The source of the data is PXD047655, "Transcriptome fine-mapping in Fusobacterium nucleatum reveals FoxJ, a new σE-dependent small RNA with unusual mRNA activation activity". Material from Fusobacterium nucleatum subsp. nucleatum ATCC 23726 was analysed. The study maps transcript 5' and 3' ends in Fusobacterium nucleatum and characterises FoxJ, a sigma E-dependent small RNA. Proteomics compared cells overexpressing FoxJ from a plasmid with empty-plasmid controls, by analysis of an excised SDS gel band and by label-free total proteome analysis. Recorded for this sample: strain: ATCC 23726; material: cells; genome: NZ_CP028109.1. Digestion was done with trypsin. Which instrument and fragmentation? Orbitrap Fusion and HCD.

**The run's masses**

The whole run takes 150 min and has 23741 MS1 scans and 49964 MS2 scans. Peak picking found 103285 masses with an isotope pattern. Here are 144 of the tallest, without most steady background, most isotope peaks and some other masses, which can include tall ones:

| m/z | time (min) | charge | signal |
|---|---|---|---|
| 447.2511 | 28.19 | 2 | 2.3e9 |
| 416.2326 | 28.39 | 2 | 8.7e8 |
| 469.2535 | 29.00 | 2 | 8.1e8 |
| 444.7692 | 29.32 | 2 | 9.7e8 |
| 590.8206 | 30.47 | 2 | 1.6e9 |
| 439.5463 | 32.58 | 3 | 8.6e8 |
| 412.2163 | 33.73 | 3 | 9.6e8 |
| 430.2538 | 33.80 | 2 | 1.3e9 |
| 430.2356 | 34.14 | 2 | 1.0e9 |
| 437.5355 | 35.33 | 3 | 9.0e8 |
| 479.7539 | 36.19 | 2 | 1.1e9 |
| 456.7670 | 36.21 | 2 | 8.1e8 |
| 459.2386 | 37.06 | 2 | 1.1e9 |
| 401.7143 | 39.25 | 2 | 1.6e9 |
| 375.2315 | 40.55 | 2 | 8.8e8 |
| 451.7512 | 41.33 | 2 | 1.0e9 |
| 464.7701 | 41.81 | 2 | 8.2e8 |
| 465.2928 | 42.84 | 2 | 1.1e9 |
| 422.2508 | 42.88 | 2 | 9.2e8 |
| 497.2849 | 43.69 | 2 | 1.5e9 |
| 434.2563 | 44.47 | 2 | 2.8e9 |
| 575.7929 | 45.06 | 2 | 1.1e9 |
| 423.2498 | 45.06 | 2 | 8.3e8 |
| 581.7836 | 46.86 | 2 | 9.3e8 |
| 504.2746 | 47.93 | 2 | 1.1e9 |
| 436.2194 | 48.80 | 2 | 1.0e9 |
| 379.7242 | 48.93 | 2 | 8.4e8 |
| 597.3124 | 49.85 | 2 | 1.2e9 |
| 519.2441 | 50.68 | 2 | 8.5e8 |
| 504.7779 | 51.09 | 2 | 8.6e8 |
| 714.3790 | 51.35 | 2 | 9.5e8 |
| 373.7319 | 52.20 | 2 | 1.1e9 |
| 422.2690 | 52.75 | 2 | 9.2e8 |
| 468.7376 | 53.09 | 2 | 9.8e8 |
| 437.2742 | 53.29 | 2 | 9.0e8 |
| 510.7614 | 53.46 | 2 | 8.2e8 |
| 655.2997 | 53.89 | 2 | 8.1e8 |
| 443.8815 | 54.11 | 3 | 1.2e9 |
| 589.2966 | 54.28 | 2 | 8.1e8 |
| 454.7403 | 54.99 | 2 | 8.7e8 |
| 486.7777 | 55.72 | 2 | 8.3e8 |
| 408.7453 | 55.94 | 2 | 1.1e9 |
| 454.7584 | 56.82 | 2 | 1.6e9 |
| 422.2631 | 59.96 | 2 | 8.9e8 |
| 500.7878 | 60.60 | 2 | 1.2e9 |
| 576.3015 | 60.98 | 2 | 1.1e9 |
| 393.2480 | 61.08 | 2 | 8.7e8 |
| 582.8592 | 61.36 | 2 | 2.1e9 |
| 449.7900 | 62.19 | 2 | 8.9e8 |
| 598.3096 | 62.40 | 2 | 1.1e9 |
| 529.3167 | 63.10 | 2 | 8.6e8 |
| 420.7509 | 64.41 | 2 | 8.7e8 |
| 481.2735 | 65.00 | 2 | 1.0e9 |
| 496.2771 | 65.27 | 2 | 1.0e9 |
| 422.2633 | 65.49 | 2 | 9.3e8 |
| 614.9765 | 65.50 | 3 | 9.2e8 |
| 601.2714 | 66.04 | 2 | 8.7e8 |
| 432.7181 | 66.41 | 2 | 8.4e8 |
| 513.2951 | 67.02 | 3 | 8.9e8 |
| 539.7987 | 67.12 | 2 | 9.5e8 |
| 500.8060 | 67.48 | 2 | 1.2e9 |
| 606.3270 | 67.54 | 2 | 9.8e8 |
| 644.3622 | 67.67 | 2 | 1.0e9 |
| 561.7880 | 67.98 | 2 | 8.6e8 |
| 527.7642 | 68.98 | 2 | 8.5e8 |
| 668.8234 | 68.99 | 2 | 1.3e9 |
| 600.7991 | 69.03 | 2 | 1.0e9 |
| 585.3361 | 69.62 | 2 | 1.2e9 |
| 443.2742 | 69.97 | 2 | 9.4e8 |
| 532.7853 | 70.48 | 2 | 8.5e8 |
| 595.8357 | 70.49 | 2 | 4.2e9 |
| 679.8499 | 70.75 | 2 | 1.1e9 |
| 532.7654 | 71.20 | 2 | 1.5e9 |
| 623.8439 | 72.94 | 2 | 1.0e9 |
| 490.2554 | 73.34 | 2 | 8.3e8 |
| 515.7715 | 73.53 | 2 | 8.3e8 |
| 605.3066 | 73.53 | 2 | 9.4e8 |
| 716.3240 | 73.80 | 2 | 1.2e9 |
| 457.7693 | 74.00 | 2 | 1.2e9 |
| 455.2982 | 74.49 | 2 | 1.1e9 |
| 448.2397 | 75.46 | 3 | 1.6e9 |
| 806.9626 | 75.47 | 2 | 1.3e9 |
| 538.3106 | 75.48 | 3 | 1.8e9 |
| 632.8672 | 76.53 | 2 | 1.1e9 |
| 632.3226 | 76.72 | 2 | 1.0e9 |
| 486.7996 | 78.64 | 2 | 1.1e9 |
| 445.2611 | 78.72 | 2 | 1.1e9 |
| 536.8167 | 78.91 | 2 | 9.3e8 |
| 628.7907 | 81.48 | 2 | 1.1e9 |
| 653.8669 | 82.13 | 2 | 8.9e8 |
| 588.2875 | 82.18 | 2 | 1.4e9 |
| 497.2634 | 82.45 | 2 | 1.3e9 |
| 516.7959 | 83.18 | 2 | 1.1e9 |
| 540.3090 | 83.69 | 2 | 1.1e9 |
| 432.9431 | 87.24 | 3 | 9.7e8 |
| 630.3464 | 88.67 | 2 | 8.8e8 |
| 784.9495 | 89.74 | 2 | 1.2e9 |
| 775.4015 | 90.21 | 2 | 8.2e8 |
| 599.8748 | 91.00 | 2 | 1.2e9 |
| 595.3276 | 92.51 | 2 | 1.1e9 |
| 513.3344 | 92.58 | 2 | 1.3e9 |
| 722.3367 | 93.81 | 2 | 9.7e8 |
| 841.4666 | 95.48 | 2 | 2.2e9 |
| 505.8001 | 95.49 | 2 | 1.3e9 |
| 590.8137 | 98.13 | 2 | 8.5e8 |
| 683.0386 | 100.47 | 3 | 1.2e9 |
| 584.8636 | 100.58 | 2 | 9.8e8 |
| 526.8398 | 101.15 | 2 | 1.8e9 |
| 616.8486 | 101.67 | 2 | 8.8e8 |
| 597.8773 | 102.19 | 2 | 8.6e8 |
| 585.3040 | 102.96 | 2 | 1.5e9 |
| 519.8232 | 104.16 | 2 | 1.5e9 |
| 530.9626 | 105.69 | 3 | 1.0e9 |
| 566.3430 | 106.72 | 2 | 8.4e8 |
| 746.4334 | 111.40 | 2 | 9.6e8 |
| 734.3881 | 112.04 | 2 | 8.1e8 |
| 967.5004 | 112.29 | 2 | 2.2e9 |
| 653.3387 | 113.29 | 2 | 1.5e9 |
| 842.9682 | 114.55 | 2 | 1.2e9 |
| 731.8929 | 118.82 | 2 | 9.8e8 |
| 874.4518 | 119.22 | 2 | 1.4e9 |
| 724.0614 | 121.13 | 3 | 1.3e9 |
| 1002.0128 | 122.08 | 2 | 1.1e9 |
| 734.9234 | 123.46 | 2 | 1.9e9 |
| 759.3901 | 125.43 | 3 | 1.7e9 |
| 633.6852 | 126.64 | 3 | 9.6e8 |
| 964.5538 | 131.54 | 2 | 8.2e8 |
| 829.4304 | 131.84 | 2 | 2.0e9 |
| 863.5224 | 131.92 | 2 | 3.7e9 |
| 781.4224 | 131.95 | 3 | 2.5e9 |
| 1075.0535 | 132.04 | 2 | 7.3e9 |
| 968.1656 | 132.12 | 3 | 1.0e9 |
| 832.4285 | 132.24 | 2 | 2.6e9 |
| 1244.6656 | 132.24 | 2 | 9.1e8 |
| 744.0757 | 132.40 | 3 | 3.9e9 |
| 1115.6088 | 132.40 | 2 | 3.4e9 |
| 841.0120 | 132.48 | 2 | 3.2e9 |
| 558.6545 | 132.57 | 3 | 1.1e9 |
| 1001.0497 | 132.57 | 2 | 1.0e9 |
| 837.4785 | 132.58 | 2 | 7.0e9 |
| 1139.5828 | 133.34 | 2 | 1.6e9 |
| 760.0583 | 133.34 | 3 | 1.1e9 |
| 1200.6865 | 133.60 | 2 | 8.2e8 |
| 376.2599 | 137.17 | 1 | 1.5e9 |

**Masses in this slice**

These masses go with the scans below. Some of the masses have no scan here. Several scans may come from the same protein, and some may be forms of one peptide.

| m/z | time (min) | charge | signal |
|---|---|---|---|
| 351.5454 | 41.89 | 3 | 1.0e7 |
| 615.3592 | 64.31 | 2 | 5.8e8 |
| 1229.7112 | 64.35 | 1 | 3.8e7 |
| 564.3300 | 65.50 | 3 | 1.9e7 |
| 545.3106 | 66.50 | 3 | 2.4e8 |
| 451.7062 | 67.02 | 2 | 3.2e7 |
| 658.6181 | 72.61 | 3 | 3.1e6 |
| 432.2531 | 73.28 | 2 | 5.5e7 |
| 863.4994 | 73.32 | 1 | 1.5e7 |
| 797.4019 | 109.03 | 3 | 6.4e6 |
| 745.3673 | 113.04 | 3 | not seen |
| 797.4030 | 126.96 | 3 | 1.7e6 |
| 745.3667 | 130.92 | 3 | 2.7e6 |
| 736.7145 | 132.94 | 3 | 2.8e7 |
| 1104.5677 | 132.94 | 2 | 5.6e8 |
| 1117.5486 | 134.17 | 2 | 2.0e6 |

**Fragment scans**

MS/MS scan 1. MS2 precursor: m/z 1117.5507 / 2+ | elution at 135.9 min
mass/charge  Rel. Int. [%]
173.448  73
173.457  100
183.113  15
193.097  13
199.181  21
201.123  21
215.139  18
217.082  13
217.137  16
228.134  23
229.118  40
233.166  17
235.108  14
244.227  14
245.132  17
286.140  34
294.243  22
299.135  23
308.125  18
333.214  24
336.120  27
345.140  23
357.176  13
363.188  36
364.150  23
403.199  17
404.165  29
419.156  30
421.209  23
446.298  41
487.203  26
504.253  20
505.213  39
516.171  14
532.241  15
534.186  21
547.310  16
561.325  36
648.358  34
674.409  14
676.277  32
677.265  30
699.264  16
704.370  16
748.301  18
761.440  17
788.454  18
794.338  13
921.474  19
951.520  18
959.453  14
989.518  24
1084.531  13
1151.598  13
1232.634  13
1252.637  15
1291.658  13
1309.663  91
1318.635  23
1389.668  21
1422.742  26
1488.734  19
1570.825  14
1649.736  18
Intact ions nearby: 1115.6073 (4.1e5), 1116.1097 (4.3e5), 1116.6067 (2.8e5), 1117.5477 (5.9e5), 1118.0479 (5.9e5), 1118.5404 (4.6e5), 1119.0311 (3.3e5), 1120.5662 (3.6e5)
Interpretation: IDGYTDFIGTEAYNLDLSVK (near certain, 99%)
Protein: OmpA family protein (ompF, D5RC11)
Annotation: 1309.663 = y_12, 446.298 = y_4, 229.118 = b_2, 561.325 = y_5, 286.140 = b_3, 336.120 = DGY internal, 1422.742 = y_13, 333.214 = y_3, 364.150 = TDF internal, 201.123 = a_2, 788.454 = y_7, 951.520 = y_8, 1252.637 = y_11, 532.241 = b_5-H2O, 674.409 = y_6, 794.338 = b_7-H2O, 1291.658 = y_12-H2O, 1151.598 = y_10

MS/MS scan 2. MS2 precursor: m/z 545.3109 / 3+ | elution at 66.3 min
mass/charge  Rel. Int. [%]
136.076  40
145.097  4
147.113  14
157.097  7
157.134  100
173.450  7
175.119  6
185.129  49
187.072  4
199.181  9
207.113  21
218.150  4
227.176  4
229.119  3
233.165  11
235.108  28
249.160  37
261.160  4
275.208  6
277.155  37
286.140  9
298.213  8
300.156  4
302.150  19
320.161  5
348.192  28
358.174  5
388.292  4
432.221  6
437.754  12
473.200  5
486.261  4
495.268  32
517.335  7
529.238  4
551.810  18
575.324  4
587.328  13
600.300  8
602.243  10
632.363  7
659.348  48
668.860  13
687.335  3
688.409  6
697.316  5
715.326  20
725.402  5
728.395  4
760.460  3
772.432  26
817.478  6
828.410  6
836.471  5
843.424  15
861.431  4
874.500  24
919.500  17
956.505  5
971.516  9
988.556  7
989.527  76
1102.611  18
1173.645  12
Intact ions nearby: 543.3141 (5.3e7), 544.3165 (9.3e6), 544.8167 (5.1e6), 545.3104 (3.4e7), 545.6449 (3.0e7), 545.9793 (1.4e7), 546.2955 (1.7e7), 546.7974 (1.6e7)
Interpretation: unknown
Part of the spectrum fits: ATFIINGAER/2 at m/z 546.30, with 175.119 = y_1, 320.161 = b_3, 432.221 = y_4, 659.348 = y_6, 772.432 = y_7, 919.500 = y_8

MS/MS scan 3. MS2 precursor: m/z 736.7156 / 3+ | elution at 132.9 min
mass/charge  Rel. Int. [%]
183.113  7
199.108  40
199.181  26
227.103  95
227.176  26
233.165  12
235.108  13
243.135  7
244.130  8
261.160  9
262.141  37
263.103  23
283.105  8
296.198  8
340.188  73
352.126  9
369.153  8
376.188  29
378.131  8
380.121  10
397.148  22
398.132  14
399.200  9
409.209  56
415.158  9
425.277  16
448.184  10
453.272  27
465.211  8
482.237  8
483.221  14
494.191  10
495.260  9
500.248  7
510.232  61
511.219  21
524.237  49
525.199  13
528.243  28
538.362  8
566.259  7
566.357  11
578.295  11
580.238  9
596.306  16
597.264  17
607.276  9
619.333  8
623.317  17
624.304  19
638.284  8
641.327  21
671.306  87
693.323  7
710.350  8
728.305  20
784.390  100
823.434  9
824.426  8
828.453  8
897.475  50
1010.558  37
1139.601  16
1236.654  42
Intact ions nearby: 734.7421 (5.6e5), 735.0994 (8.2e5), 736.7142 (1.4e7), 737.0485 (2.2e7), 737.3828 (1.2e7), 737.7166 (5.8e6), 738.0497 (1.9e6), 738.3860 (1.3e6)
Interpretation: EGNNLILSMPELILFDFDK (near certain, 99%)
Protein: OmpA family protein (ompF, D5RC11)
Annotation: 784.390 = y_6, 227.103 = PE internal, 671.306 = y_5, 340.188 = PEL internal, 510.232 = b_5-H2O, 409.209 = y_3, 897.475 = y_7, 524.237 = y_4, 1236.654 = y_10, 199.108 = PE-CO internal, 1010.558 = y_8, 262.141 = y_2, 376.188 = LFD internal, 528.243 = b_5, 453.272 = PELI internal, 227.176 = LI internal, 199.181 = LI-CO internal, 263.103 = FD internal, 397.148 = b_4-H2O, 511.219 = b_5-NH3, 641.327 = b_6, 624.304 = b_6-NH3, 623.317 = b_6-H2O, 1139.601 = y_9, 398.132 = b_4-NH3, 525.199 = FDFD internal, 235.108 = FD-CO internal, 233.165 = LF-CO internal, 566.357 = PELIL internal, 823.434 = b_8-H2O, 261.160 = LF internal, 415.158 = b_4, 399.200 = GNNL internal, 283.105 = b_3-H2O, 244.130 = y_2-H2O, 378.131 = DFD internal, 243.135 = EL internal, 500.248 = a_5

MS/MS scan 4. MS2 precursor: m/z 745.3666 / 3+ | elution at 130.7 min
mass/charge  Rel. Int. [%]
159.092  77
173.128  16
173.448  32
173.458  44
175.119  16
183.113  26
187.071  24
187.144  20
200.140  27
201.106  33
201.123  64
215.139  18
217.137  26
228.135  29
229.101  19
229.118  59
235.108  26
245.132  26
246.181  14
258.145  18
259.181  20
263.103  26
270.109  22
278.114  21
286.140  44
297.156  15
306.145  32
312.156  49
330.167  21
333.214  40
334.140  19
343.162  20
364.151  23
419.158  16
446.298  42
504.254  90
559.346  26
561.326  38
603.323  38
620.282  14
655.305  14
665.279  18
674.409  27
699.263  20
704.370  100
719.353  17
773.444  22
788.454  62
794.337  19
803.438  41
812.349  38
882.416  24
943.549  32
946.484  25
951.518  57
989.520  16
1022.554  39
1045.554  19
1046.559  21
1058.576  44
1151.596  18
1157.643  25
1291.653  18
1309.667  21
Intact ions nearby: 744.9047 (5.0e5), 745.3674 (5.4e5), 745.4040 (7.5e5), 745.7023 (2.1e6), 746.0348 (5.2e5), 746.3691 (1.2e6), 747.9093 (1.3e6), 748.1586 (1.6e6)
Same neutral mass as scan 1, in a different charge state, but 5 min earlier. Recurring here: that scan's y_3, y_4, y_5, y_6, y_7, y_8, y_10 and y_12.
Interpretation: IDGYTDFIGTEAYNLDLSVK (near certain, 99%)
Protein: OmpA family protein (ompF, D5RC11)
Annotation: 201.123 = a_2, 788.454 = y_7, 229.118 = b_2, 951.518 = y_8, 286.140 = b_3, 446.298 = y_4, 333.214 = y_3, 1022.554 = y_9, 561.326 = y_5, 812.349 = b_7, 674.409 = y_6, 364.151 = TDF internal, 1309.667 = y_12, 343.162 = NLD internal, 794.337 = b_7-H2O, 215.139 = y_4-NH3^2+, 1291.653 = y_12-H2O, 665.279 = b_6, 258.145 = a_3, 1151.596 = y_10, 246.181 = y_2

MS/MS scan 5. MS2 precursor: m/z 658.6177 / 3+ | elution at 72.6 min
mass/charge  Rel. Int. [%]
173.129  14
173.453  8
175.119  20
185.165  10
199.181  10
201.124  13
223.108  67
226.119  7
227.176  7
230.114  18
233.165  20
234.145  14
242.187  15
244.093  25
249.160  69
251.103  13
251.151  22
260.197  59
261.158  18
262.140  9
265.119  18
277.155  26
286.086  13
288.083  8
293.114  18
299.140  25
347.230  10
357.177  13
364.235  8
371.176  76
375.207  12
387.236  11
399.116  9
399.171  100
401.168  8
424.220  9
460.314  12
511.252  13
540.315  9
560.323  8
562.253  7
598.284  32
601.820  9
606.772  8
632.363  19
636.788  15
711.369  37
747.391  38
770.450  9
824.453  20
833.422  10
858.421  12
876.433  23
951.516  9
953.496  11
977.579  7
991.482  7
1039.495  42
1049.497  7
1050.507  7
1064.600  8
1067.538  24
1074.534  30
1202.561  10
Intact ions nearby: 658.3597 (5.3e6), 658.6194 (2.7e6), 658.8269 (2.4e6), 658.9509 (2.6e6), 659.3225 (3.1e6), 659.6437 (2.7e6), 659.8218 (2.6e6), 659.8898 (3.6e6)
Interpretation: none found

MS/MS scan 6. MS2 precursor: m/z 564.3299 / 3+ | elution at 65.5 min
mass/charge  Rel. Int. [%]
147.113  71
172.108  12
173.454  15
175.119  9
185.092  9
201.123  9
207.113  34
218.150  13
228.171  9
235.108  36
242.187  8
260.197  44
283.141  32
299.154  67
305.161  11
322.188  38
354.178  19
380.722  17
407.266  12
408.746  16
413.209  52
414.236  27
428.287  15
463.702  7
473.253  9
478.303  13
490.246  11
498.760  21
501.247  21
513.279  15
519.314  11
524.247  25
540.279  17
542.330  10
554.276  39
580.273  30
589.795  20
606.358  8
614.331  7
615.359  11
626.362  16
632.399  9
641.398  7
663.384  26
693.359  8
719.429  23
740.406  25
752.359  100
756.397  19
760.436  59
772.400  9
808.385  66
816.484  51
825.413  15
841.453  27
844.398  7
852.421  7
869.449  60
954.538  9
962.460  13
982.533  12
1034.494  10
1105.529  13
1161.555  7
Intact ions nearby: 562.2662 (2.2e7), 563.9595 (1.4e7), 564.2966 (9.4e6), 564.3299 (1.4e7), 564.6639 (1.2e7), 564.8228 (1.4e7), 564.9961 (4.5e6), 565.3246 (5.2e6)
Interpretation: YAVKDGIKPSLSTLAK (near certain, 99%)
Protein: OmpA family protein (ompF, D5RC11)
Annotation: 147.113 = y_1, 816.484 = y_8, 235.108 = b_2, 207.113 = a_2, 414.236 = AVKD internal, 719.429 = y_7, 408.746 = y_8^2+, 218.150 = y_2, 519.314 = y_5, 615.359 = y_12^2+, 954.538 = b_9-H2O, 632.399 = y_6, 201.123 = y_2-NH3, 606.358 = y_12-H2O^2+
Probably mixed in: RENILNELK/2 at m/z 564.82, with 260.197 = y_2, 513.279 = b_4, 626.362 = b_5, 740.406 = b_6, 869.449 = b_7, 982.533 = b_8

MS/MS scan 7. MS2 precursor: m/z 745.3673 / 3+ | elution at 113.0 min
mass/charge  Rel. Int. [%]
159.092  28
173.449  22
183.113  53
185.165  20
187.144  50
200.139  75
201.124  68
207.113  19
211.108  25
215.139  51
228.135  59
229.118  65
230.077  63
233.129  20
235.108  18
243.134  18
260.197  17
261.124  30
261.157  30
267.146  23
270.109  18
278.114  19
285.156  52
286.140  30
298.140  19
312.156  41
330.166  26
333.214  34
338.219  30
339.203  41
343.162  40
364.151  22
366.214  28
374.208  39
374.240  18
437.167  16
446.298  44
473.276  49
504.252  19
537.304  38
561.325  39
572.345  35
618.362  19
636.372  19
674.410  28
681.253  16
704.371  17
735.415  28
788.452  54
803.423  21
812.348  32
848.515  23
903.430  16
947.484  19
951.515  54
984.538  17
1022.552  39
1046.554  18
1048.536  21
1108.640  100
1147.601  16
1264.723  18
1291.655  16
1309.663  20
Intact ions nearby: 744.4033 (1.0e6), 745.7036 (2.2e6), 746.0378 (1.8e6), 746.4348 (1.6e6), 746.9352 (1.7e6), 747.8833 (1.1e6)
Same precursor as scan 4, but 18 min earlier. The peaks in common include that scan's y_3, y_4, y_5, y_6, y_7, y_8, y_9 and y_12.
Interpretation: IDGYTDFIGTEAYNLDLSVK (near certain, 99%)
Protein: OmpA family protein (ompF, D5RC11)
Annotation: 201.124 = a_2, 229.118 = b_2, 951.515 = y_8, 788.452 = y_7, 215.139 = y_4-NH3^2+, 446.298 = y_4, 343.162 = NLD internal, 1022.552 = y_9, 561.325 = y_5, 333.214 = y_3, 812.348 = b_7, 286.140 = b_3, 674.410 = y_6, 211.108 = b_2-H2O, 364.151 = TDF internal, 1309.663 = y_12, 437.167 = DGYT internal, 1291.655 = y_12-H2O

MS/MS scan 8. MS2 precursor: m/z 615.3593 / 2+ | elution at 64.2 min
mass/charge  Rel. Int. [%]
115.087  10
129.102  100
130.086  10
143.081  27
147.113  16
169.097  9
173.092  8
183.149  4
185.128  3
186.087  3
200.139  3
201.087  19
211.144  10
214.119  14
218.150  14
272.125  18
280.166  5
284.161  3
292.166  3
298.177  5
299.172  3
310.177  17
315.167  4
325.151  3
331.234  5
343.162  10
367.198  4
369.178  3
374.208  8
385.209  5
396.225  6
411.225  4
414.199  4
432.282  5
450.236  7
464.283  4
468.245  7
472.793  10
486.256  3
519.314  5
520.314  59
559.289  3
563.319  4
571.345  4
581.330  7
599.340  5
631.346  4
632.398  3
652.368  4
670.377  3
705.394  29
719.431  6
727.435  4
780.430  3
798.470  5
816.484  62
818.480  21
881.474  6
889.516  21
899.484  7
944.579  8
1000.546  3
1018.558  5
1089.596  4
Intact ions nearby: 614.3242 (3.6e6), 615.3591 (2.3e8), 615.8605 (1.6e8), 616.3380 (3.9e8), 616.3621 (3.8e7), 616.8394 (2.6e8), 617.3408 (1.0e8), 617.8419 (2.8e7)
Relative to scan 6, the neutral mass is about 461.26 Da lighter. The peaks in common include that scan's y_1, y_2, y_5, y_6, y_7 and y_8.
Interpretation: DGIKPSLSTLAK (near certain, 99%)
Protein: OmpA family protein (ompF, D5RC11)
Annotation: 129.102 = y_1-H2O, 816.484 = y_8, 147.113 = y_1, 218.150 = y_2, 472.793 = y_9^2+, 130.086 = y_1-NH3, 944.579 = y_9, 899.484 = b_9, 881.474 = b_9-H2O, 719.431 = y_7, 396.225 = b_4-H2O, 519.314 = y_5, 798.470 = y_8-H2O, 385.209 = PSLS internal, 331.234 = y_3, 599.340 = PSLSTL internal, 432.282 = y_4, 280.166 = PSL-H2O internal, 298.177 = PSL internal, 464.283 = y_9-NH3^2+, 780.430 = b_8-H2O, 486.256 = PSLST internal, 632.398 = y_6, 200.139 = y_2-H2O
Probably mixed in: AAAEALGQPLYK/2 at m/z 616.34, with 143.081 = b_2, 214.119 = b_3, 310.177 = y_2, 343.162 = b_4, 414.199 = b_5, 520.314 = y_4, 705.394 = y_6, 818.480 = y_7, 889.516 = y_8, 1018.558 = y_9, 1089.596 = y_10

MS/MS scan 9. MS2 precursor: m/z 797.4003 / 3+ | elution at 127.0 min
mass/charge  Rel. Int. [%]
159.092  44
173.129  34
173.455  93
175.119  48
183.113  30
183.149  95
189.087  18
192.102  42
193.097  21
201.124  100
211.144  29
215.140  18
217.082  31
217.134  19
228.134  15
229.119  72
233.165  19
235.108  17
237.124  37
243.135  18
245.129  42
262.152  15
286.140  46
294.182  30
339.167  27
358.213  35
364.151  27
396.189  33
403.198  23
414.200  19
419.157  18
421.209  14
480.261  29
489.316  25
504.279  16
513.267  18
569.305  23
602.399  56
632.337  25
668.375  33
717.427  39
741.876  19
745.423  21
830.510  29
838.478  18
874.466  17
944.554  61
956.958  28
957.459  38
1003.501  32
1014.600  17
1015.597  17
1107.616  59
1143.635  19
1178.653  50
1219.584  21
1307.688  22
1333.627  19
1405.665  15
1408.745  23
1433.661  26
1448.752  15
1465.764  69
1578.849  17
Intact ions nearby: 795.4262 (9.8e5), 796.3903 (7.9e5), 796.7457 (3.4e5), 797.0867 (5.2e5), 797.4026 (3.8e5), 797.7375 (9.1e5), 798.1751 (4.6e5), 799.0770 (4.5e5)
Relative to scan 1, the neutral mass is about 156.09 Da heavier. The peaks in common include scan 1's b_2 and b_3. Moved by the same mass: that scan's y_3 to 489.316 (y_4 here), y_4 to 602.399 (y_5 here), y_5 to 717.427 (y_6 here), y_6 to 830.510 (y_7 here), y_7 to 944.554 (y_8 here).
Interpretation: IDGYTDFIGTEAYNLDLSVKR (near certain, 99%)
Protein: OmpA family protein (ompF, D5RC11)
Annotation: 201.124 = a_2, 229.119 = b_2, 1465.764 = y_13, 944.554 = y_8, 1107.616 = y_9, 602.399 = y_5, 1178.653 = y_10, 175.119 = y_1, 286.140 = b_3, 717.427 = y_6, 830.510 = y_7, 364.151 = TDF internal, 489.316 = y_4, 1408.745 = y_12, 1307.688 = y_11, 1578.849 = y_14, 1448.752 = y_13-NH3

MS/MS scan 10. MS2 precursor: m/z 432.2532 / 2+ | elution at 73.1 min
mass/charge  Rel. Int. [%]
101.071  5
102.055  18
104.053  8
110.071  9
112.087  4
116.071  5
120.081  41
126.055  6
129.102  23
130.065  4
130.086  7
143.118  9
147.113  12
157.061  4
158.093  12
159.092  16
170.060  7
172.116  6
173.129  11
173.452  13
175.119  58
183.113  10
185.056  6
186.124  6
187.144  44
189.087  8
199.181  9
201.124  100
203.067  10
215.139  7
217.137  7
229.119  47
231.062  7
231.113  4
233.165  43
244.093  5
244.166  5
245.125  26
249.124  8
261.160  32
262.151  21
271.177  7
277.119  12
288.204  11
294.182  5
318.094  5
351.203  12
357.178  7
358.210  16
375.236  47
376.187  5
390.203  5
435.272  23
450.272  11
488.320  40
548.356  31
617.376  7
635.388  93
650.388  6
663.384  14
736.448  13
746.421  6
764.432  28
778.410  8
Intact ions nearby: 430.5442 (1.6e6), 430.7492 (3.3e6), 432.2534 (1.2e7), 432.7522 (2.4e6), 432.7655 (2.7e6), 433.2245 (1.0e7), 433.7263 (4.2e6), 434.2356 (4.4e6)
Interpretation: VEFIISR (near certain, 99%)
Protein: OmpA family protein (ompF, D5RC11)
Annotation: 201.124 = a_2, 635.388 = y_5, 175.119 = y_1, 229.119 = b_2, 375.236 = y_3, 233.165 = FI-CO internal, 120.081 = imm F, 488.320 = y_4, 261.160 = FI internal, 764.432 = y_6, 245.125 = y_2-NH3, 262.151 = y_2, 102.055 = imm E, 358.210 = y_3-NH3, 277.119 = EF internal, 158.093 = y_1-NH3, 249.124 = EF-CO internal, 617.376 = y_5-H2O, 746.421 = y_6-H2O, 390.203 = EFI internal, 376.187 = b_3, 112.087 = imm R-NH3

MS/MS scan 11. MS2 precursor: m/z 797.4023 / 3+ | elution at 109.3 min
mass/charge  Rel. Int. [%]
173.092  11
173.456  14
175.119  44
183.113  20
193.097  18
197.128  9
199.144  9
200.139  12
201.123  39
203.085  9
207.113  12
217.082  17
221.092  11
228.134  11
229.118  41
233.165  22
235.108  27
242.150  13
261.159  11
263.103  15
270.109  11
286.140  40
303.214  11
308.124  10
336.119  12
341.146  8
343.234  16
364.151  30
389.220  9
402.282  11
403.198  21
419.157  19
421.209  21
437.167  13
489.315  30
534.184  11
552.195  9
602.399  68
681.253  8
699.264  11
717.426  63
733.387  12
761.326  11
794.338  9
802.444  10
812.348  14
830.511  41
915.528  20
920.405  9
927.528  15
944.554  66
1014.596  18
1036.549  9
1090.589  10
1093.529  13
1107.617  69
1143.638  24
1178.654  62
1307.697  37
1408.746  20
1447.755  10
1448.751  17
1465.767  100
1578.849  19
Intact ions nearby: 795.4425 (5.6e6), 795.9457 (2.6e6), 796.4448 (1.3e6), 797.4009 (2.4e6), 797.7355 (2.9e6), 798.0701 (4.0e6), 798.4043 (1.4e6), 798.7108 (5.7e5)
The same precursor as scan 9, but 18 min earlier. Recurring here: scan 9's y_7, y_8, y_9, y_10, y_11, y_12, y_13 and y_14.
Interpretation: IDGYTDFIGTEAYNLDLSVKR (near certain, 99%)
Protein: OmpA family protein (ompF, D5RC11)
Annotation: 1465.767 = y_13, 1107.617 = y_9, 602.399 = y_5, 944.554 = y_8, 717.426 = y_6, 1178.654 = y_10, 175.119 = y_1, 229.118 = b_2, 830.511 = y_7, 286.140 = b_3, 201.123 = a_2, 1307.697 = y_11, 364.151 = TDF internal, 489.315 = y_4, 235.108 = AY internal, 233.165 = FI-CO internal, 1408.746 = y_12, 1578.849 = y_14, 193.097 = GY-CO internal, 217.082 = TD internal, 1448.751 = y_13-NH3, 263.103 = DF internal, 927.528 = y_8-NH3, 812.348 = b_7, 437.167 = DGYT internal, 200.139 = NL-CO internal, 207.113 = AY-CO internal, 336.119 = DGY internal, 733.387 = y_13^2+, 228.134 = NL internal, 261.159 = FI internal, 303.214 = y_2, 402.282 = y_3, 221.092 = GY internal, 1090.589 = y_9-NH3, 1447.755 = y_13-H2O, 794.338 = b_7-H2O

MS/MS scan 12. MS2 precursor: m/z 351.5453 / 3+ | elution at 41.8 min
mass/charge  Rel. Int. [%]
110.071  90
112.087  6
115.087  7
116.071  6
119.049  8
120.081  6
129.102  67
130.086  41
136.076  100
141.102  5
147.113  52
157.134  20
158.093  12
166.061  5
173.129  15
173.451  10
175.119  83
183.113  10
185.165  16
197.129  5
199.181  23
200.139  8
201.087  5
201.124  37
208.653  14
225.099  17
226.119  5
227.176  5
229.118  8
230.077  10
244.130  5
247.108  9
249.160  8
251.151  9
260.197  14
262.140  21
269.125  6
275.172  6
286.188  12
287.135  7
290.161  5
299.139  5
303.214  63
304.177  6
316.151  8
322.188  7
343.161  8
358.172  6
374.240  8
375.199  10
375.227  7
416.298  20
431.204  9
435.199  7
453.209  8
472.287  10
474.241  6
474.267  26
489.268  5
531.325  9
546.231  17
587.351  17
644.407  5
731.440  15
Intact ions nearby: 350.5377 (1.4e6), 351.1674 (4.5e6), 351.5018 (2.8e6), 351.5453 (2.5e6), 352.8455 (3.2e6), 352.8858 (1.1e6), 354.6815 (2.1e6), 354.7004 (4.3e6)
Interpretation: no confident match

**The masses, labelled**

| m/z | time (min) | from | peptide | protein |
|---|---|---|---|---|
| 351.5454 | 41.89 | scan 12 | not assigned | - |
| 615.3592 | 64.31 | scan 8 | DGIKPSLSTLAK | ompF |
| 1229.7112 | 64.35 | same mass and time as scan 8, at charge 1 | DGIKPSLSTLAK | ompF |
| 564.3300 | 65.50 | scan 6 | YAVKDGIKPSLSTLAK | ompF |
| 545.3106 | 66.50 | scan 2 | not assigned | - |
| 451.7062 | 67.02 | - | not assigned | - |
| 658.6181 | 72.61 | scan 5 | not assigned | - |
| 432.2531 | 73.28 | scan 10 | VEFIISR | ompF |
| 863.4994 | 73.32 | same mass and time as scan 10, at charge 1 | VEFIISR | ompF |
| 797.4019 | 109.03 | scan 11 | IDGYTDFIGTEAYNLDLSVKR | ompF |
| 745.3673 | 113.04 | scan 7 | IDGYTDFIGTEAYNLDLSVK | ompF |
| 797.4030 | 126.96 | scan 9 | IDGYTDFIGTEAYNLDLSVKR | ompF |
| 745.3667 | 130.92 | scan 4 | IDGYTDFIGTEAYNLDLSVK | ompF |
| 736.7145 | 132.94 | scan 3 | EGNNLILSMPELILFDFDK | ompF |
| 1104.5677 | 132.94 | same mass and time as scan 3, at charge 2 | EGNNLILSMPELILFDFDK | ompF |
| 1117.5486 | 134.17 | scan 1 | IDGYTDFIGTEAYNLDLSVK | ompF |

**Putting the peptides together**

- Scans 1, 3, 4, 6, 7, 8, 9, 10 and 11: 6 peptides of OmpA family protein (ompF, D5RC11). These scans cover residues 65-99, 111-131 and 175-181 of its 182 residues.